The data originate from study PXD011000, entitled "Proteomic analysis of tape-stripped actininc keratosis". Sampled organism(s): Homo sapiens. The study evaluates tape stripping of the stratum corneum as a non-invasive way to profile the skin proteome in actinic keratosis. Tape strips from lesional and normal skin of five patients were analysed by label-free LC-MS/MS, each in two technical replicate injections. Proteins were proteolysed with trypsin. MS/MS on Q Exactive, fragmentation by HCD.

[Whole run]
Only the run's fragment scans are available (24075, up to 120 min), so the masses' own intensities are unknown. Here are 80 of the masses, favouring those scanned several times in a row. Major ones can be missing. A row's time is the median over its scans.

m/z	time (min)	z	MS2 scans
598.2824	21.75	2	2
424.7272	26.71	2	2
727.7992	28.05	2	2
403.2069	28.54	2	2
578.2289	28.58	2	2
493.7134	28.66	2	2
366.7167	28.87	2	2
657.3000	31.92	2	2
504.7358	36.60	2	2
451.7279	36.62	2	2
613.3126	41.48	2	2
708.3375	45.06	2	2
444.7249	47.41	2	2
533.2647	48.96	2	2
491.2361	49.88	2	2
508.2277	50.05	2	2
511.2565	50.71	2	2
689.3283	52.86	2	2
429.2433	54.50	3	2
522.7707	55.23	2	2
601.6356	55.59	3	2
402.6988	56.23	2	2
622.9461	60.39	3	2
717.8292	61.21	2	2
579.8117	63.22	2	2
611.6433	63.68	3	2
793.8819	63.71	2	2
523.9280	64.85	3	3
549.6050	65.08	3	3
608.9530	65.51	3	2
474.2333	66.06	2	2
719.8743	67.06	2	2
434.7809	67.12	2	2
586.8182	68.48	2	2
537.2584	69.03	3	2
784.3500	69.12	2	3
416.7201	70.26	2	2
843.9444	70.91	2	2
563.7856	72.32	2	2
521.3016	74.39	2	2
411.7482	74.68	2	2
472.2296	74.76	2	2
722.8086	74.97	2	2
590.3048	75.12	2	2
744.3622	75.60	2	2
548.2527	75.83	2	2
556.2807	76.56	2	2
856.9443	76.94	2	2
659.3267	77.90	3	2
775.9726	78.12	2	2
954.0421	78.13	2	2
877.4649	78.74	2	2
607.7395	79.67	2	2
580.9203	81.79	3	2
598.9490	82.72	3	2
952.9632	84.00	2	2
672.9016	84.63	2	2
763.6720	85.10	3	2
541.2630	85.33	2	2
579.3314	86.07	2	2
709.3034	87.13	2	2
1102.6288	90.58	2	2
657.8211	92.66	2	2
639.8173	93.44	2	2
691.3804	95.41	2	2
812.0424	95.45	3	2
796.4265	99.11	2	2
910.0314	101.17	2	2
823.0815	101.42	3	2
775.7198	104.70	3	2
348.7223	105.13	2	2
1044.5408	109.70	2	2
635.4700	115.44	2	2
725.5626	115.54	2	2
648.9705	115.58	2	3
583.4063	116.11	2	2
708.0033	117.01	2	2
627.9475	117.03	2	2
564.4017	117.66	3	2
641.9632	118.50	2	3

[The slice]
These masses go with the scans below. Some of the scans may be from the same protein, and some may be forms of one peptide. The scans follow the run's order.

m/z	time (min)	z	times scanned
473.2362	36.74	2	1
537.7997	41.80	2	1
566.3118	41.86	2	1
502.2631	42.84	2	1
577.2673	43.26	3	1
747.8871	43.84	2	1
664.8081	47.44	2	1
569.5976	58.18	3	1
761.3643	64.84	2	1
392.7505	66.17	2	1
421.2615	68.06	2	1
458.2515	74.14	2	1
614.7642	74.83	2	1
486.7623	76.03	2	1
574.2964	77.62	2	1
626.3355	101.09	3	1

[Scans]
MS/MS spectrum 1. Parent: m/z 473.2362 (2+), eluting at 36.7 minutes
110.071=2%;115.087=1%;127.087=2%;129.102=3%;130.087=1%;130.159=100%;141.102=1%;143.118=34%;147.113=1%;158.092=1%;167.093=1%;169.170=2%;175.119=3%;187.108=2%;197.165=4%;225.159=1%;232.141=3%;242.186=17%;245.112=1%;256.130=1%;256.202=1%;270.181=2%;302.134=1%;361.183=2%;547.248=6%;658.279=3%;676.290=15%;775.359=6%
Potential peptides:
1. (+57.02)-LVEGEEGR	strong
Marked peaks:
143.12 a1+
242.19 a2+
676.29 y6+
775.36 y7+
547.25 y5+
175.12 y1+
232.14 y2+
658.28 y6-H2O+
270.18 b2+
361.18 y3+
158.09 y1-NH3+

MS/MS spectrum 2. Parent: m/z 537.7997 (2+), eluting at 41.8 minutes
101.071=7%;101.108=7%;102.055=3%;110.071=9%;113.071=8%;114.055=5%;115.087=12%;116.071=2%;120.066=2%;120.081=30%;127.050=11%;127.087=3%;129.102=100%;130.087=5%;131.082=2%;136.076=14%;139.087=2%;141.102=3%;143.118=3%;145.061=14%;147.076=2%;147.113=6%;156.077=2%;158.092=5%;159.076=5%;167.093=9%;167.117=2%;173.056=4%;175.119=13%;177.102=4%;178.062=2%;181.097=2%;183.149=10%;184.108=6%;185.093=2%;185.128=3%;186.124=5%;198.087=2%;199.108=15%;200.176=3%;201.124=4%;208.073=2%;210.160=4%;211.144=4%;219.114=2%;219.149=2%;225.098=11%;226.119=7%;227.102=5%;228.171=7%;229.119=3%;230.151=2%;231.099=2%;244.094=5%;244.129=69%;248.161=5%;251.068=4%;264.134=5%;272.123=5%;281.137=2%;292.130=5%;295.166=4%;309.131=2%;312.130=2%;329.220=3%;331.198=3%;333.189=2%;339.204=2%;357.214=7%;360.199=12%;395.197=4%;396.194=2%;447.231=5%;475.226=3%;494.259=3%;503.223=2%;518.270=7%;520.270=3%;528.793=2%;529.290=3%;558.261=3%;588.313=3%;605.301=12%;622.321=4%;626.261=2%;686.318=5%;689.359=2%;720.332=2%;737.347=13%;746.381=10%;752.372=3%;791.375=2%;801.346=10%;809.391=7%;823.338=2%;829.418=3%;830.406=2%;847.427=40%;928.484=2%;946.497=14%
Potential peptides:
1. KVTGTLDANR	very strong
Marked peaks:
847.43 y8+
946.50 y9+
175.12 y1+
360.20 y3+
746.38 y7+
228.17 b2+
101.11 a1+
158.09 y1-NH3+
210.16 b2-H2O+
211.14 b2-NH3+
475.23 y4+
588.31 y5+
529.29 p-NH3++
829.42 y8-H2O+
200.18 a2+
329.22 b3+
689.36 y6+
528.79 p-H2O++
830.41 y8-NH3+
928.48 y9-H2O+

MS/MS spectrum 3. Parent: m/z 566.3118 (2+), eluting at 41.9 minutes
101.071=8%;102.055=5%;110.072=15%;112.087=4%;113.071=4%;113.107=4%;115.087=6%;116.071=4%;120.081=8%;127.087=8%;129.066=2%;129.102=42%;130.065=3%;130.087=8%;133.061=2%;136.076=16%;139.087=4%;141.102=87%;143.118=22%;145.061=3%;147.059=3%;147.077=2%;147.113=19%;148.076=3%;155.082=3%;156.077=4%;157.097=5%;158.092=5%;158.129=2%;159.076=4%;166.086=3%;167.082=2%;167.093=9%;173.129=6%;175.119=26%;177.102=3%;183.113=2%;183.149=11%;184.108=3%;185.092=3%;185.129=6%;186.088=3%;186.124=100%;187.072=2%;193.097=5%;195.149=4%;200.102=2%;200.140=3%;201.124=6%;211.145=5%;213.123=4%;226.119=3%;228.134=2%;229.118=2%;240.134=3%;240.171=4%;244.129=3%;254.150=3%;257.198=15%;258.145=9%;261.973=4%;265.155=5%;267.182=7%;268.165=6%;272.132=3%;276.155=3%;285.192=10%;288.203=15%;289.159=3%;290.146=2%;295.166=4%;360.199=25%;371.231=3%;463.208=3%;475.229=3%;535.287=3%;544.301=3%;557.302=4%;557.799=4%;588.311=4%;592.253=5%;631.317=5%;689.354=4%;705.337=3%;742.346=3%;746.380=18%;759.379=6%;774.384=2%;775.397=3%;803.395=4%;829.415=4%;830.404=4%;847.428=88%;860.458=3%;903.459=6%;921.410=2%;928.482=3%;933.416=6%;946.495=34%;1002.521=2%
Compared with scan 2, this peptide measures about 57.02 Da heavier. Shared peaks include scan 2's y1+, y3+, y4+, y5+, y6+, y7+, y8+ and y9+. Moved by the same mass: that scan's b2+ to 285.19.
Potential peptides:
1. (+57.02)-KVTGTLDANR	strong
Marked peaks:
186.12 b1+
847.43 y8+
946.50 y9+
175.12 y1+
360.20 y3+
746.38 y7+
257.20 a2+
285.19 b2+
258.15 int. VTG
267.18 b2-H2O+
268.17 b2-NH3+
201.12 int. VT
173.13 int. VT-CO
158.09 y1-NH3+
829.42 y8-H2O+
159.08 int. TG
557.80 p-NH3++
689.35 y6+
588.31 y5+
112.09 immonium R-NH3
557.30 p-H2O++
830.40 y8-NH3+
240.13 int. VTG-H2O
186.09 int. AN
289.16 y2+
928.48 y9-H2O+
475.23 y4+
229.12 int. LD
187.07 int. DA
183.11 int. VT-H2O
158.13 a1+

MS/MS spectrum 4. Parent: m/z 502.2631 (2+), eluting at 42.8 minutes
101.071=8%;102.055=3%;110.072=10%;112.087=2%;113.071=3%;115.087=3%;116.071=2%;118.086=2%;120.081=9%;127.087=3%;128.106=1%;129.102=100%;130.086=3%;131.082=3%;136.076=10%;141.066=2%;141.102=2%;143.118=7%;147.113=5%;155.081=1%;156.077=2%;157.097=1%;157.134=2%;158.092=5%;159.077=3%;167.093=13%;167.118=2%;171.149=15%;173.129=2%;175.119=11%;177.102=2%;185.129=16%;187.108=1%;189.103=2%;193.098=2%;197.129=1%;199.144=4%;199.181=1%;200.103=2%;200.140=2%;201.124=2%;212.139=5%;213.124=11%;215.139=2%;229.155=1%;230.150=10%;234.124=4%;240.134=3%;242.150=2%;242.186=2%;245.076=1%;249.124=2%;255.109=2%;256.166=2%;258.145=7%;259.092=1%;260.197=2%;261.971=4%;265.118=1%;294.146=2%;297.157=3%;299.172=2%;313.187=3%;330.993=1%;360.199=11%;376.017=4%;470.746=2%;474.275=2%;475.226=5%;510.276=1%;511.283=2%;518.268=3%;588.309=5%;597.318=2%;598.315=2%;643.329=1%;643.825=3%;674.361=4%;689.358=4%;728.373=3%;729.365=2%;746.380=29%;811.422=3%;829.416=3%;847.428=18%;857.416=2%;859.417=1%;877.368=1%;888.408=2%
Against scan 2, this peptide measures about 71.07 Da lighter. The peaks in common include that scan's y1+, y3+, y4+, y5+, y6+, y7+ and y8+. Shifted by that mass: scan 2's b2+ to 157.10 (b1+ here), b3+ to 258.15 (b2+ here).
Potential peptides:
1. (+57.02)-VTGTLDANR	strong
Marked peaks:
129.10 a1+
746.38 y7+
847.43 y8+
175.12 y1+
360.20 y3+
230.15 a2+
258.15 b2+
588.31 y5+
158.09 y1-NH3+
475.23 y4+
689.36 y6+
240.13 b2-H2O+
131.08 int. TG-CO
728.37 y7-H2O+
159.08 int. TG
297.16 b3-H2O+
141.07 int. TG-H2O
112.09 immonium R-NH3
215.14 int. TL
511.28 b5-H2O+
197.13 int. TL-H2O
157.10 b1+

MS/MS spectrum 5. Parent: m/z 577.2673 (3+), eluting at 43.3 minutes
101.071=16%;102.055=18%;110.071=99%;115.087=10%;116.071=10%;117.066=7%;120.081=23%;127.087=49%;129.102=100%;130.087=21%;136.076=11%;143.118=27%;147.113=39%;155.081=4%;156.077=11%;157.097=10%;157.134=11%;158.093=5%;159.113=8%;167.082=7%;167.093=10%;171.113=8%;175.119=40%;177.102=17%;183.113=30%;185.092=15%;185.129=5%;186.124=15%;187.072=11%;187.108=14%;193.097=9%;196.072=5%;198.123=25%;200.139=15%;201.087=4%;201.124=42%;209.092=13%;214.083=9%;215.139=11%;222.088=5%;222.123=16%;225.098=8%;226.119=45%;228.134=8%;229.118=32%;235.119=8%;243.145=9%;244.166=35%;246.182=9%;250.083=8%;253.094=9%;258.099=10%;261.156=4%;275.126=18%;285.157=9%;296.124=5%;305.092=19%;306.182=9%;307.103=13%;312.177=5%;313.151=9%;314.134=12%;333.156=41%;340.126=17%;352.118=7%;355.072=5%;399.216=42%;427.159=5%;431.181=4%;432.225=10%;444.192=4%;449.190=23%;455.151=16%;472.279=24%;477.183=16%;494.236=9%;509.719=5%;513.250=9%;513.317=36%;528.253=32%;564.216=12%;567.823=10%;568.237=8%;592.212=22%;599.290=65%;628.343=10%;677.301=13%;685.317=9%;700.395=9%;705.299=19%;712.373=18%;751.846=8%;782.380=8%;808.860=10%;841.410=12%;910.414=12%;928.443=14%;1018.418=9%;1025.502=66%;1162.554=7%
Potential peptides:
1. LDSDHHPSEIAESHR	very strong
Marked peaks:
110.07 immonium H
1025.50 y9+
599.29 y5+
399.22 y3+
201.12 a2+
175.12 y1+
528.25 y4+
229.12 b2+
705.30 b6+
102.06 immonium E
712.37 y6+
340.13 int. SDH
455.15 int. DSDH
477.18 int. SDHH
928.44 y8+
677.30 a6+
841.41 y7+
314.13 int. PSE
808.86 y14++
513.25 y9++
1018.42 b9+
568.24 b5+
1162.55 y10+
509.72 b9++
296.12 int. PSE-H2O
158.09 y1-NH3+
312.18 y2+
431.18 b4+

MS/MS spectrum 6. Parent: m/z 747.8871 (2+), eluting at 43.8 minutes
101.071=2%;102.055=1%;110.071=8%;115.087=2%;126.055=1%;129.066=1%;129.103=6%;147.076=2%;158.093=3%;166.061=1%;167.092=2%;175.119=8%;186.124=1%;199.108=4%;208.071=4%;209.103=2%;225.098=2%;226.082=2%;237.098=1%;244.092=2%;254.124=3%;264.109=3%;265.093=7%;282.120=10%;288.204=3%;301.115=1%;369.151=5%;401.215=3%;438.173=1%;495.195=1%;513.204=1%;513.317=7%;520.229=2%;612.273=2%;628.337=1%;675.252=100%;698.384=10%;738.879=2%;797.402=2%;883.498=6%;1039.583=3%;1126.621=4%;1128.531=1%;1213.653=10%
Potential peptides:
1. (+57.02)-SHSSGVGKPLSPER	weak
2. SH(+57.02)SSGVGKPLSPER	very weak
Marked peaks (top candidate):
282.12 b2+
1213.65 y12+
698.38 y6+
175.12 y1+
110.07 immonium H
883.50 y8+
369.15 b3+
1126.62 y11+
254.12 a2+
1039.58 y10+
264.11 b2-H2O+
401.22 y3+
158.09 y1-NH3+
612.27 b6+
738.88 p-H2O++
495.20 b5-H2O+
438.17 b4-H2O+
513.20 b5+
102.06 immonium E

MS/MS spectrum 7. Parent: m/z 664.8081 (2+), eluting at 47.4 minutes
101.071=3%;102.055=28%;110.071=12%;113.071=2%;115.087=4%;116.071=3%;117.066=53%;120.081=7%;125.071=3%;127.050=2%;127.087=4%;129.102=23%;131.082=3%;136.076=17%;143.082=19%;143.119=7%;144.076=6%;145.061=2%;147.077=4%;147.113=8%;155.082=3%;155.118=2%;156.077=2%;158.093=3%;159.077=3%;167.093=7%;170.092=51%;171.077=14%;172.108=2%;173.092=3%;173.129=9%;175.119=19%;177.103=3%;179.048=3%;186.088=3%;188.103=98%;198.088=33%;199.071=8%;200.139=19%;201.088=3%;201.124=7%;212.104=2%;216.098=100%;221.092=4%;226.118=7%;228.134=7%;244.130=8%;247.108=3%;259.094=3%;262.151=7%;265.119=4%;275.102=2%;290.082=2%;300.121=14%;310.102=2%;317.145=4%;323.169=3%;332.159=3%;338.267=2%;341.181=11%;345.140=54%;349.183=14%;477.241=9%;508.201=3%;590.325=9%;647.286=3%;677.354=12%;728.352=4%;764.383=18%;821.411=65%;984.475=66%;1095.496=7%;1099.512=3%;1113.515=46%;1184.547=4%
Potential peptides:
1. (+57.02)-SAEYGSSLQSSR	strong
Marked peaks:
216.10 b2+
188.10 a2+
984.48 y9+
821.41 y8+
345.14 b3+
117.07 a1+
1113.52 y10+
198.09 b2-H2O+
102.06 immonium E
175.12 y1+
764.38 y7+
136.08 immonium Y
349.18 y3+
677.35 y6+
590.33 y5+
173.13 int. SL-CO
477.24 y4+
1095.50 y10-H2O+
201.12 int. SL
262.15 y2+
1184.55 y11+
221.09 int. YG
317.15 a3+
173.09 int. AE-CO
508.20 b4+
201.09 int. AE
332.16 y3-NH3+
101.07 immonium Q
158.09 y1-NH3+
145.06 b1+

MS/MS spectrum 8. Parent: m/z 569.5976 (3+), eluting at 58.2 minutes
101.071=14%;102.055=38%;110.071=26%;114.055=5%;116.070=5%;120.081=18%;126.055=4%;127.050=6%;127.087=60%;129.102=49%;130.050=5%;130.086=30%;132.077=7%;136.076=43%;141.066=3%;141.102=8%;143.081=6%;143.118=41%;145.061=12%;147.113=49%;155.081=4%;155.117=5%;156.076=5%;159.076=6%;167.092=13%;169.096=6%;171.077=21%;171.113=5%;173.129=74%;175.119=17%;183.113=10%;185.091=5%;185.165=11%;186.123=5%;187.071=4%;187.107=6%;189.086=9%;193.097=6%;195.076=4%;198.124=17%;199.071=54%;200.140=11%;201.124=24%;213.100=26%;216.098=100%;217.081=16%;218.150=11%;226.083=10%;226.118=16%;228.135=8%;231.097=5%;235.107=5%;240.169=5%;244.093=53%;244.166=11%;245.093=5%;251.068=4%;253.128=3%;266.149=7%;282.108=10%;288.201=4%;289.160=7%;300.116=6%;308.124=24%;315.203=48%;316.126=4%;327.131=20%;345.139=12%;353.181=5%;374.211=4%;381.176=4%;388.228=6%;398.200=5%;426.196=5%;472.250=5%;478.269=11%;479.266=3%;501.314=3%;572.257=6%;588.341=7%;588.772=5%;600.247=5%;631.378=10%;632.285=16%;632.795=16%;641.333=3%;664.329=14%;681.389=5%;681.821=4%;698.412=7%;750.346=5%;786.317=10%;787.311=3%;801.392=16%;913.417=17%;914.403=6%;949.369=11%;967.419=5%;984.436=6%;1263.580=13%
Potential peptides:
1. (+57.02)-GETVSGGNFHGEYPAK	moderate
Marked peaks:
216.10 a2+
244.09 b2+
147.11 y1+
129.10 y1-H2O+
315.20 y3+
136.08 immonium Y
102.06 immonium E
130.09 y1-NH3+
110.07 immonium H
201.12 y2-NH3+
327.13 b3-H2O+
120.08 immonium F
801.39 y7+
632.29 y12++
664.33 y6+
1263.58 y12+
345.14 b3+
478.27 y4+
218.15 y2+
200.14 y2-H2O+
226.08 b2-H2O+
426.20 b4-H2O+
588.77 y11++
681.82 y13++
316.13 int. SGGN

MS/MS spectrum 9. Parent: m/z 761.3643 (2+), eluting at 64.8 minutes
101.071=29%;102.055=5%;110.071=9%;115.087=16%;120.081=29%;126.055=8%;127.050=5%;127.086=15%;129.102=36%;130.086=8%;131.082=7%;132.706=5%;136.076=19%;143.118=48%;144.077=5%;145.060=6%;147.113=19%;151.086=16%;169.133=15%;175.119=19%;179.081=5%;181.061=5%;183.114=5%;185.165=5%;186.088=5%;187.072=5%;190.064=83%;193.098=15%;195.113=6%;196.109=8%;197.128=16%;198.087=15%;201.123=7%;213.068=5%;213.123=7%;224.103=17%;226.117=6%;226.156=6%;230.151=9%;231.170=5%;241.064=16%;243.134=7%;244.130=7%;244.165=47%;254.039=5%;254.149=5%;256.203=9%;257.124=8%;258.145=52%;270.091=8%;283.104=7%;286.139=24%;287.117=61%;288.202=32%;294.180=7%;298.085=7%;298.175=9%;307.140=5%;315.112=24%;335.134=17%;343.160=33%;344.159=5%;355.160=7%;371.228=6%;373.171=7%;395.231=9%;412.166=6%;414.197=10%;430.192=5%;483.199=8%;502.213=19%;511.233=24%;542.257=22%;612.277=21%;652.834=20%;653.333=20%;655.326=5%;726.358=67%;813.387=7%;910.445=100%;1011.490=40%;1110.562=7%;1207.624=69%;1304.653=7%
Potential peptides:
1. (+57.02)-C(+57.02)PPVTPSPPC(+57.02)QPK	strong
Marked peaks:
910.45 y8+
190.06 a1+
1207.62 y11+
726.36 y6+
287.12 a2+
244.17 y2+
1011.49 y9+
129.10 y1-H2O+
101.07 immonium Q
315.11 b2+
511.23 b4+
286.14 int. TPS
612.28 b5+
653.33 y12++ M+1
652.83 y12++
147.11 y1+
197.13 int. PV
169.13 int. PV-CO
298.18 int. PVT
395.23 int. PPVT
130.09 y1-NH3+
483.20 int. PPC(+57.02)Q
201.12 int. VT
813.39 y7+
1110.56 y10+
1304.65 y12+
294.18 int. PPV
195.11 int. PP
412.17 b3+
226.12 int. QP
226.16 y2-H2O+
183.11 int. VT-H2O

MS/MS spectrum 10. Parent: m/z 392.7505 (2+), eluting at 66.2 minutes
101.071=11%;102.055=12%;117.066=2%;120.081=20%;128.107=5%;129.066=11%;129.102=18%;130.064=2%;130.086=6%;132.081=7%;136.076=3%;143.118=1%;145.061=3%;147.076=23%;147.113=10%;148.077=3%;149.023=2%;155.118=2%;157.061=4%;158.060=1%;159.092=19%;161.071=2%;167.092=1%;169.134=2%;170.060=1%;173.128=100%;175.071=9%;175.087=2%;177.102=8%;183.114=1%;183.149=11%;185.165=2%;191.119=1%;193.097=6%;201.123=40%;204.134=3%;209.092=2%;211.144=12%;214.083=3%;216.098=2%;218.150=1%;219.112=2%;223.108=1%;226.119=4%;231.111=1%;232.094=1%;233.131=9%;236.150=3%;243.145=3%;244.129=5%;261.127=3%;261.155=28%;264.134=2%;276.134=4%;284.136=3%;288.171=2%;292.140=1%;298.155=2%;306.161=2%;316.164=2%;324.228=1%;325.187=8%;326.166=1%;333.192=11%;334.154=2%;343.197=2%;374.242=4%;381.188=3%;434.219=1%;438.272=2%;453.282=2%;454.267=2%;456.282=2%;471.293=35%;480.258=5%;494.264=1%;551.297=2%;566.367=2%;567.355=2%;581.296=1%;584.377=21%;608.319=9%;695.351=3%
Potential peptides:
1. TVIPINK	very strong
Marked peaks:
173.13 a2+
201.12 b2+
471.29 y4+
261.16 y2+
584.38 y5+
129.10 y1-H2O+
211.14 int. IP
183.15 int. IP-CO
147.11 y1+
325.19 int. PIN
130.09 y1-NH3+
244.13 y2-NH3+
374.24 y3+
243.15 y2-H2O+
236.15 y4++
454.27 y4-NH3+
438.27 int. IPIN
453.28 y4-H2O+
567.36 y5-NH3+
183.11 b2-H2O+
324.23 int. IPI

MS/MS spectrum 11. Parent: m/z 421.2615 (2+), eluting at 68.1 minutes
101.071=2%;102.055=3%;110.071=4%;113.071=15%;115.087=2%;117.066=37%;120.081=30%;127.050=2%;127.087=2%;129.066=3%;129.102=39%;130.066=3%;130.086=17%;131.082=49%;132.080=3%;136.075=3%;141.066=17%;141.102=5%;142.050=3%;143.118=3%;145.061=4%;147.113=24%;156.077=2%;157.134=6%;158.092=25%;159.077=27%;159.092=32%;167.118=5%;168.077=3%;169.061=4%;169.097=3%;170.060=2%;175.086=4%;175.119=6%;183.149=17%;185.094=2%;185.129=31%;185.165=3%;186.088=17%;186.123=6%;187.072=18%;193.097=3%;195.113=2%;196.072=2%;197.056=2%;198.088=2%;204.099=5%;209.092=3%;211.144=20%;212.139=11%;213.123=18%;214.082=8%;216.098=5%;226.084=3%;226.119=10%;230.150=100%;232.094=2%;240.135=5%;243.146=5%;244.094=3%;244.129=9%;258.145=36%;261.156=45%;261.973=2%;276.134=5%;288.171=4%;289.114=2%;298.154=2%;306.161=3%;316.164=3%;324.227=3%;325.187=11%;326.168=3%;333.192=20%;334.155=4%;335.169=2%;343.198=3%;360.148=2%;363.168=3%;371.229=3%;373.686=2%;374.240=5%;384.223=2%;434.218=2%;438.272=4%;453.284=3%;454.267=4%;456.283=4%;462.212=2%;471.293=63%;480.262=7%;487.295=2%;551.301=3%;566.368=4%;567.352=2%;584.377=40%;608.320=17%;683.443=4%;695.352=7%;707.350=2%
Against scan 10, this peptide measures about 57.02 Da heavier. Shared peaks include scan 10's y1+, y2+, y3+, y4+ and y5+. Shifted by that mass: scan 10's b2+ to 258.15.
Potential peptides:
1. (+57.02)-TVIPINK	strong
Marked peaks:
230.15 a2+
471.29 y4+
131.08 a1+
261.16 y2+
584.38 y5+
129.10 y1-H2O+
258.15 b2+
159.08 b1+
147.11 y1+
211.14 int. IP
183.15 int. IP-CO
130.09 y1-NH3+
325.19 int. PIN
244.13 y2-NH3+
240.14 b2-H2O+
374.24 y3+
243.15 y2-H2O+
454.27 y4-NH3+
683.44 y6+
438.27 int. IPIN
371.23 b3+
453.28 y4-H2O+
324.23 int. IPI
567.35 y5-NH3+

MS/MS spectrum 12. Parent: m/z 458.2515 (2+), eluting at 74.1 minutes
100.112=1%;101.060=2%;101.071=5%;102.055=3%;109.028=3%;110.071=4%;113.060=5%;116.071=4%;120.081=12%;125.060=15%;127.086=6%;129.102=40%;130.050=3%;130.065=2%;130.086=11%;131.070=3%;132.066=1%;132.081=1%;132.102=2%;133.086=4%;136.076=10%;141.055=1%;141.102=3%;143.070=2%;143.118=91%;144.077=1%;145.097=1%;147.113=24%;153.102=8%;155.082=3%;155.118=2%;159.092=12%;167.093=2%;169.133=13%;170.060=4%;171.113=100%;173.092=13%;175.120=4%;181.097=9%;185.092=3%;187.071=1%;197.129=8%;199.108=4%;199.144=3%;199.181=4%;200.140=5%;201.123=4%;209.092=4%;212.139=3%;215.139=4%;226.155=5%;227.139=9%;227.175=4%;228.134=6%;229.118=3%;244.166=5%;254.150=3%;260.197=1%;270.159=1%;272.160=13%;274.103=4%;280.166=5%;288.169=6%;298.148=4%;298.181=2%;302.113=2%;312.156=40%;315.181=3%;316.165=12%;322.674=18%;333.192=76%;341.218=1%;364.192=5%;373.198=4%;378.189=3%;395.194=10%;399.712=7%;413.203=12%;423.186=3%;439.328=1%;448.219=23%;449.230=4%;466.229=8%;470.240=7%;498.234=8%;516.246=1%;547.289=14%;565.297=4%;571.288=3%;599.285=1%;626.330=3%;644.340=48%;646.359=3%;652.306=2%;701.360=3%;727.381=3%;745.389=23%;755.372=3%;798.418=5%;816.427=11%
Potential peptides:
1. VATPVDWK	very strong
Marked peaks:
171.11 b2+
143.12 a2+
333.19 y2+
644.34 y5+
312.16 int. PVD
129.10 y1-H2O+
147.11 y1+
448.22 y3+
745.39 y6+
322.67 y5++
547.29 y4+
272.16 b3+
173.09 int. AT
169.13 int. PV-CO
413.20 int. TPVD
159.09 immonium W
316.17 y2-NH3+
816.43 y7+
130.09 y1-NH3+
181.10 int. TP-H2O
153.10 b2-H2O+
197.13 int. PV
498.23 int. PVDW
399.71 y7-H2O++
798.42 y7-H2O+
364.19 y6-H2O++
244.17 a3+
373.20 y6++
199.11 int. TP
565.30 b6-H2O+
626.33 y5-H2O+
254.15 b3-H2O+
727.38 y6-H2O+
315.18 y2-H2O+
155.08 int. AT-H2O
302.11 int. DW
145.10 int. AT-CO

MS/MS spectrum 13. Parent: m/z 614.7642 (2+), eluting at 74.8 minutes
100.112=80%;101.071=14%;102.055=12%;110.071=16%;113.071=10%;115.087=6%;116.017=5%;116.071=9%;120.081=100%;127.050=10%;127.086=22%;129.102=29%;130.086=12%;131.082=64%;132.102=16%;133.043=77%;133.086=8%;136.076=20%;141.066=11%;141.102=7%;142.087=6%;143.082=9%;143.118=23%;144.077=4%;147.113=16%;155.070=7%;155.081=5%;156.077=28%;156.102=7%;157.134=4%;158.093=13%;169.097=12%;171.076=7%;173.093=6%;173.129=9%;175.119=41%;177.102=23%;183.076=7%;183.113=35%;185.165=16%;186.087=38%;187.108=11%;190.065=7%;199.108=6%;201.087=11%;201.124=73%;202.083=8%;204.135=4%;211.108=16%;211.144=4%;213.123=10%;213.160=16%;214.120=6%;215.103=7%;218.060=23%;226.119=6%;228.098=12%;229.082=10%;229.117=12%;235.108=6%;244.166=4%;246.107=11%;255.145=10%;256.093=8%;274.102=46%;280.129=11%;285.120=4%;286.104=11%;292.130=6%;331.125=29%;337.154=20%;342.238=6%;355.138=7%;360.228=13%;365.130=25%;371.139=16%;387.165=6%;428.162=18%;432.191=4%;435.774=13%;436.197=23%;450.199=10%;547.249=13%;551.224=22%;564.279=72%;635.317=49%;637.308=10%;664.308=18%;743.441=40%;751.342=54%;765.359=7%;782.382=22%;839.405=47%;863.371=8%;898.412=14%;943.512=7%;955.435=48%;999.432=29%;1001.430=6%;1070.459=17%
Potential peptides:
1. (+57.02)-TDGFSLDTC(+57.02)R	moderate
Marked peaks:
120.08 immonium F
133.04 immonium C(cam)
131.08 a1+
751.34 y6+
955.44 y8+
274.10 b2+
175.12 y1+
331.13 b3+
436.20 y3+
551.22 y4+
664.31 y5+
1070.46 y9+
898.41 y7+
158.09 y1-NH3+
246.11 a2+
256.09 b2-H2O+
292.13 int. GFS

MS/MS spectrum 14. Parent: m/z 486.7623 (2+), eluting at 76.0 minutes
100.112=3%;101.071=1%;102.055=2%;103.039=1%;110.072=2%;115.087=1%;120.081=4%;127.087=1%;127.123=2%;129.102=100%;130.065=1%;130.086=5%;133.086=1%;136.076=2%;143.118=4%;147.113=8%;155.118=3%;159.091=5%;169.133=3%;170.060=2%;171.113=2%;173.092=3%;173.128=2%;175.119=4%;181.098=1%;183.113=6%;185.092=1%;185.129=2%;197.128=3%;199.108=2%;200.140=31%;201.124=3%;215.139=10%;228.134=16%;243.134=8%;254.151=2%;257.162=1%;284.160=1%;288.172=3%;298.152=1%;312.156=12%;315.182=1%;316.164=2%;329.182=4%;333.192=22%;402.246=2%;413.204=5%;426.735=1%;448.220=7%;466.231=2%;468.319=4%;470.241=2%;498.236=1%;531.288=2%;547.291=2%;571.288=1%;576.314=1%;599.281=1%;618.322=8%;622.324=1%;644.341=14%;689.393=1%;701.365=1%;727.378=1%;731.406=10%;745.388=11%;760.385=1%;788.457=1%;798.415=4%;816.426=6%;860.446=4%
Relative to scan 12, this peptide measures about 57.02 Da heavier. Recurring here: scan 12's y1+, y2+, y3+, y4+, y5+, y6+ and y7+. Shifted by that mass: that scan's b2+ to 228.13, b3+ to 329.18.
Potential peptides:
1. (+57.02)-VATPVDWK	strong
Marked peaks:
129.10 a1+
200.14 a2+
333.19 y2+
228.13 b2+
644.34 y5+
312.16 int. PVD
745.39 y6+
147.11 y1+
448.22 y3+
816.43 y7+
413.20 int. TPVD
159.09 immonium W
130.09 y1-NH3+
329.18 b3+
798.42 y7-H2O+
197.13 int. PV
173.09 int. AT
169.13 int. PV-CO
171.11 int. TP-CO
316.16 y2-NH3+
199.11 int. TP
547.29 y4+
622.32 b6-H2O+
727.38 y6-H2O+
498.24 int. PVDW
181.10 int. TP-H2O
315.18 y2-H2O+

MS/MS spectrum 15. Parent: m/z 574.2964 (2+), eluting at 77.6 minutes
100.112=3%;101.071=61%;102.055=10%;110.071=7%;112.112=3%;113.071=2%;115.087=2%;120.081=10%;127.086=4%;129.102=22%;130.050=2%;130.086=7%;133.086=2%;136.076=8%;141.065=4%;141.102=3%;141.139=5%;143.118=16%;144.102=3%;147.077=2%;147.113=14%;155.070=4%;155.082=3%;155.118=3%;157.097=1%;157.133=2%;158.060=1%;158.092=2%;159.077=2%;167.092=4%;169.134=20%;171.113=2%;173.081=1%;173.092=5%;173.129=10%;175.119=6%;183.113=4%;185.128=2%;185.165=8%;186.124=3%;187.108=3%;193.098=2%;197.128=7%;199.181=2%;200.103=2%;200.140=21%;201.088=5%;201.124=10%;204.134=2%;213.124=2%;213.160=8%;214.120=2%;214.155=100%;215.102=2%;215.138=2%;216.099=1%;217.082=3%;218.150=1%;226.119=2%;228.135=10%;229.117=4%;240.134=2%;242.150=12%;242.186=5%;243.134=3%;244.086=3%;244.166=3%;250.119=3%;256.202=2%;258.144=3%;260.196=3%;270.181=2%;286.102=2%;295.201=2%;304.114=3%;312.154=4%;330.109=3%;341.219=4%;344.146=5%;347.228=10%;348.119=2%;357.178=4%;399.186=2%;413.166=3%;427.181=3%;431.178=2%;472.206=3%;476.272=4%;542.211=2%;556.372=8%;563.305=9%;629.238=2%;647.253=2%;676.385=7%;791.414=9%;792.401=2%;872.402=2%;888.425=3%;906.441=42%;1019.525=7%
Potential peptides:
1. (+57.02)-ALDDISESIK	moderate
Marked peaks:
214.16 a2+
101.07 a1+
906.44 y8+
129.10 y1-H2O+
147.11 y1+
242.15 b2+
347.23 y3+
201.12 int. IS
173.13 int. IS-CO
102.06 immonium E
791.41 y7+
563.31 y5+
1019.53 y9+
130.09 y1-NH3+
676.39 y6+
344.15 int. LDD
242.19 y2-H2O+
357.18 b3+
183.11 int. IS-H2O
229.12 int. LD
476.27 y4+
260.20 y2+
217.08 int. SE
472.21 b4+
304.11 int. SES
888.43 y8-H2O+
431.18 int. DDIS
286.10 int. SES-H2O

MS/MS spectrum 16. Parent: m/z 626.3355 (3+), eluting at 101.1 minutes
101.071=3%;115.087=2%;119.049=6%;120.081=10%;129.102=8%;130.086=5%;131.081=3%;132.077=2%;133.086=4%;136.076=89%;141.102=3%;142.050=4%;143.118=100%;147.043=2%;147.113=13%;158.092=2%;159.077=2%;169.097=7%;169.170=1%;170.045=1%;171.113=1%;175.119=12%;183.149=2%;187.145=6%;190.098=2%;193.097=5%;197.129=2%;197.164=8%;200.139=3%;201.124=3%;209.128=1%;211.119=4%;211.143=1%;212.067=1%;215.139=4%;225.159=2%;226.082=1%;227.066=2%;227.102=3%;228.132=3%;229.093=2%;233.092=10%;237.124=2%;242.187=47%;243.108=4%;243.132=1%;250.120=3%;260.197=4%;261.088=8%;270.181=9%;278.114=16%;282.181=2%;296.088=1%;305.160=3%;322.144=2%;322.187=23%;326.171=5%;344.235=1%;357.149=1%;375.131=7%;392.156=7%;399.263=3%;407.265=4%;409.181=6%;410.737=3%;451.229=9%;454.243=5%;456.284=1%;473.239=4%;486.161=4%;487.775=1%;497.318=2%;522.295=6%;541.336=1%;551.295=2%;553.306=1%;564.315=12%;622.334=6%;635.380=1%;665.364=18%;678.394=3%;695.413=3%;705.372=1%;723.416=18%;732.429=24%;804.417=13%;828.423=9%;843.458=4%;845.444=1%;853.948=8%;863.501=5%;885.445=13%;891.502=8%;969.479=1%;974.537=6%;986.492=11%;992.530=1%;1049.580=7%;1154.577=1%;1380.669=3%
Potential peptides:
1. (+57.02)-LVARPEPATGYTLEFR	strong
Marked peaks:
143.12 a1+
136.08 immonium Y
242.19 a2+
322.19 y2+
723.42 b6+
665.36 y5+
804.42 y14++
885.45 y7+
564.32 y4+
175.12 y1+
986.49 y8+
120.08 immonium F
828.42 y6+
270.18 b2+
451.23 y3+
891.50 b8+
853.95 y15++
1049.58 b10+
169.10 int. PA
187.15 int. TL-CO
974.54 b9-H2O+
454.24 int. ARPE
215.14 int. TL
141.10 int. PA-CO
410.74 b7++
227.10 int. PE
305.16 y2-NH3+
131.08 int. TG-CO
1380.67 y12+
197.13 int. TL-H2O
497.32 b4+
158.09 y1-NH3+
159.08 int. TG
171.11 b1+
1154.58 y10+
487.78 b9-H2O++
705.37 b13-NH3++
243.13 int. LE

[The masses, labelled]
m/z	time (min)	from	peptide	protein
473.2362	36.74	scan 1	(+57.02)-LVEGEEGR	KRT80 (or a close relative)
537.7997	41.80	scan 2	KVTGTLDANR	FSCN1
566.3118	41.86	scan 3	(+57.02)-KVTGTLDANR	FSCN1
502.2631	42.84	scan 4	(+57.02)-VTGTLDANR	FSCN1
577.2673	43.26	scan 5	LDSDHHPSEIAESHR	HAL
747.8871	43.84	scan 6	(+57.02)-SHSSGVGKPLSPER (uncertain)	HAL, if the peptide is right
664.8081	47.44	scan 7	(+57.02)-SAEYGSSLQSSR	KRT80 (or a close relative)
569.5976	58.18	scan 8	(+57.02)-GETVSGGNFHGEYPAK (uncertain)	HAL, if the peptide is right
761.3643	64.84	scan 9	(+57.02)-C(+57.02)PPVTPSPPC(+57.02)QPK	SPRR2F (or a close relative)
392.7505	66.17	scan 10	TVIPINK	HAL
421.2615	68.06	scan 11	(+57.02)-TVIPINK	HAL
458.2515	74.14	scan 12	VATPVDWK	PRDX6
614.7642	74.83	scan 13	(+57.02)-TDGFSLDTC(+57.02)R (uncertain)	CAPNS2, if the peptide is right
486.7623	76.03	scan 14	(+57.02)-VATPVDWK	PRDX6
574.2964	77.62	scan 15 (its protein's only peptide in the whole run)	(+57.02)-ALDDISESIK (uncertain)	REXO2, if the peptide is right (rests on one peptide)
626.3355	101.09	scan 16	(+57.02)-LVARPEPATGYTLEFR	FSCN1

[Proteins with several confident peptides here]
- Scans 1 and 7: 2 peptides of Keratin, type II cytoskeletal 80 (KRT80, Q6KB66). These scans cover residues 285-296 and 386-393 of its 452 residues. 1 of the peptides could also come from a close relative.
- Scans 2, 3, 4 and 16: 3 peptides of Fascin (FSCN1, Q16658). These scans cover residues 202-217 and 399-408 of its 493 residues.
- Scans 5, 10 and 11: 2 peptides of Histidine ammonia-lyase (HAL, P42357). These scans cover residues 176-182 and 372-386 of its 657 residues. Scans 6 and 8 may belong here too.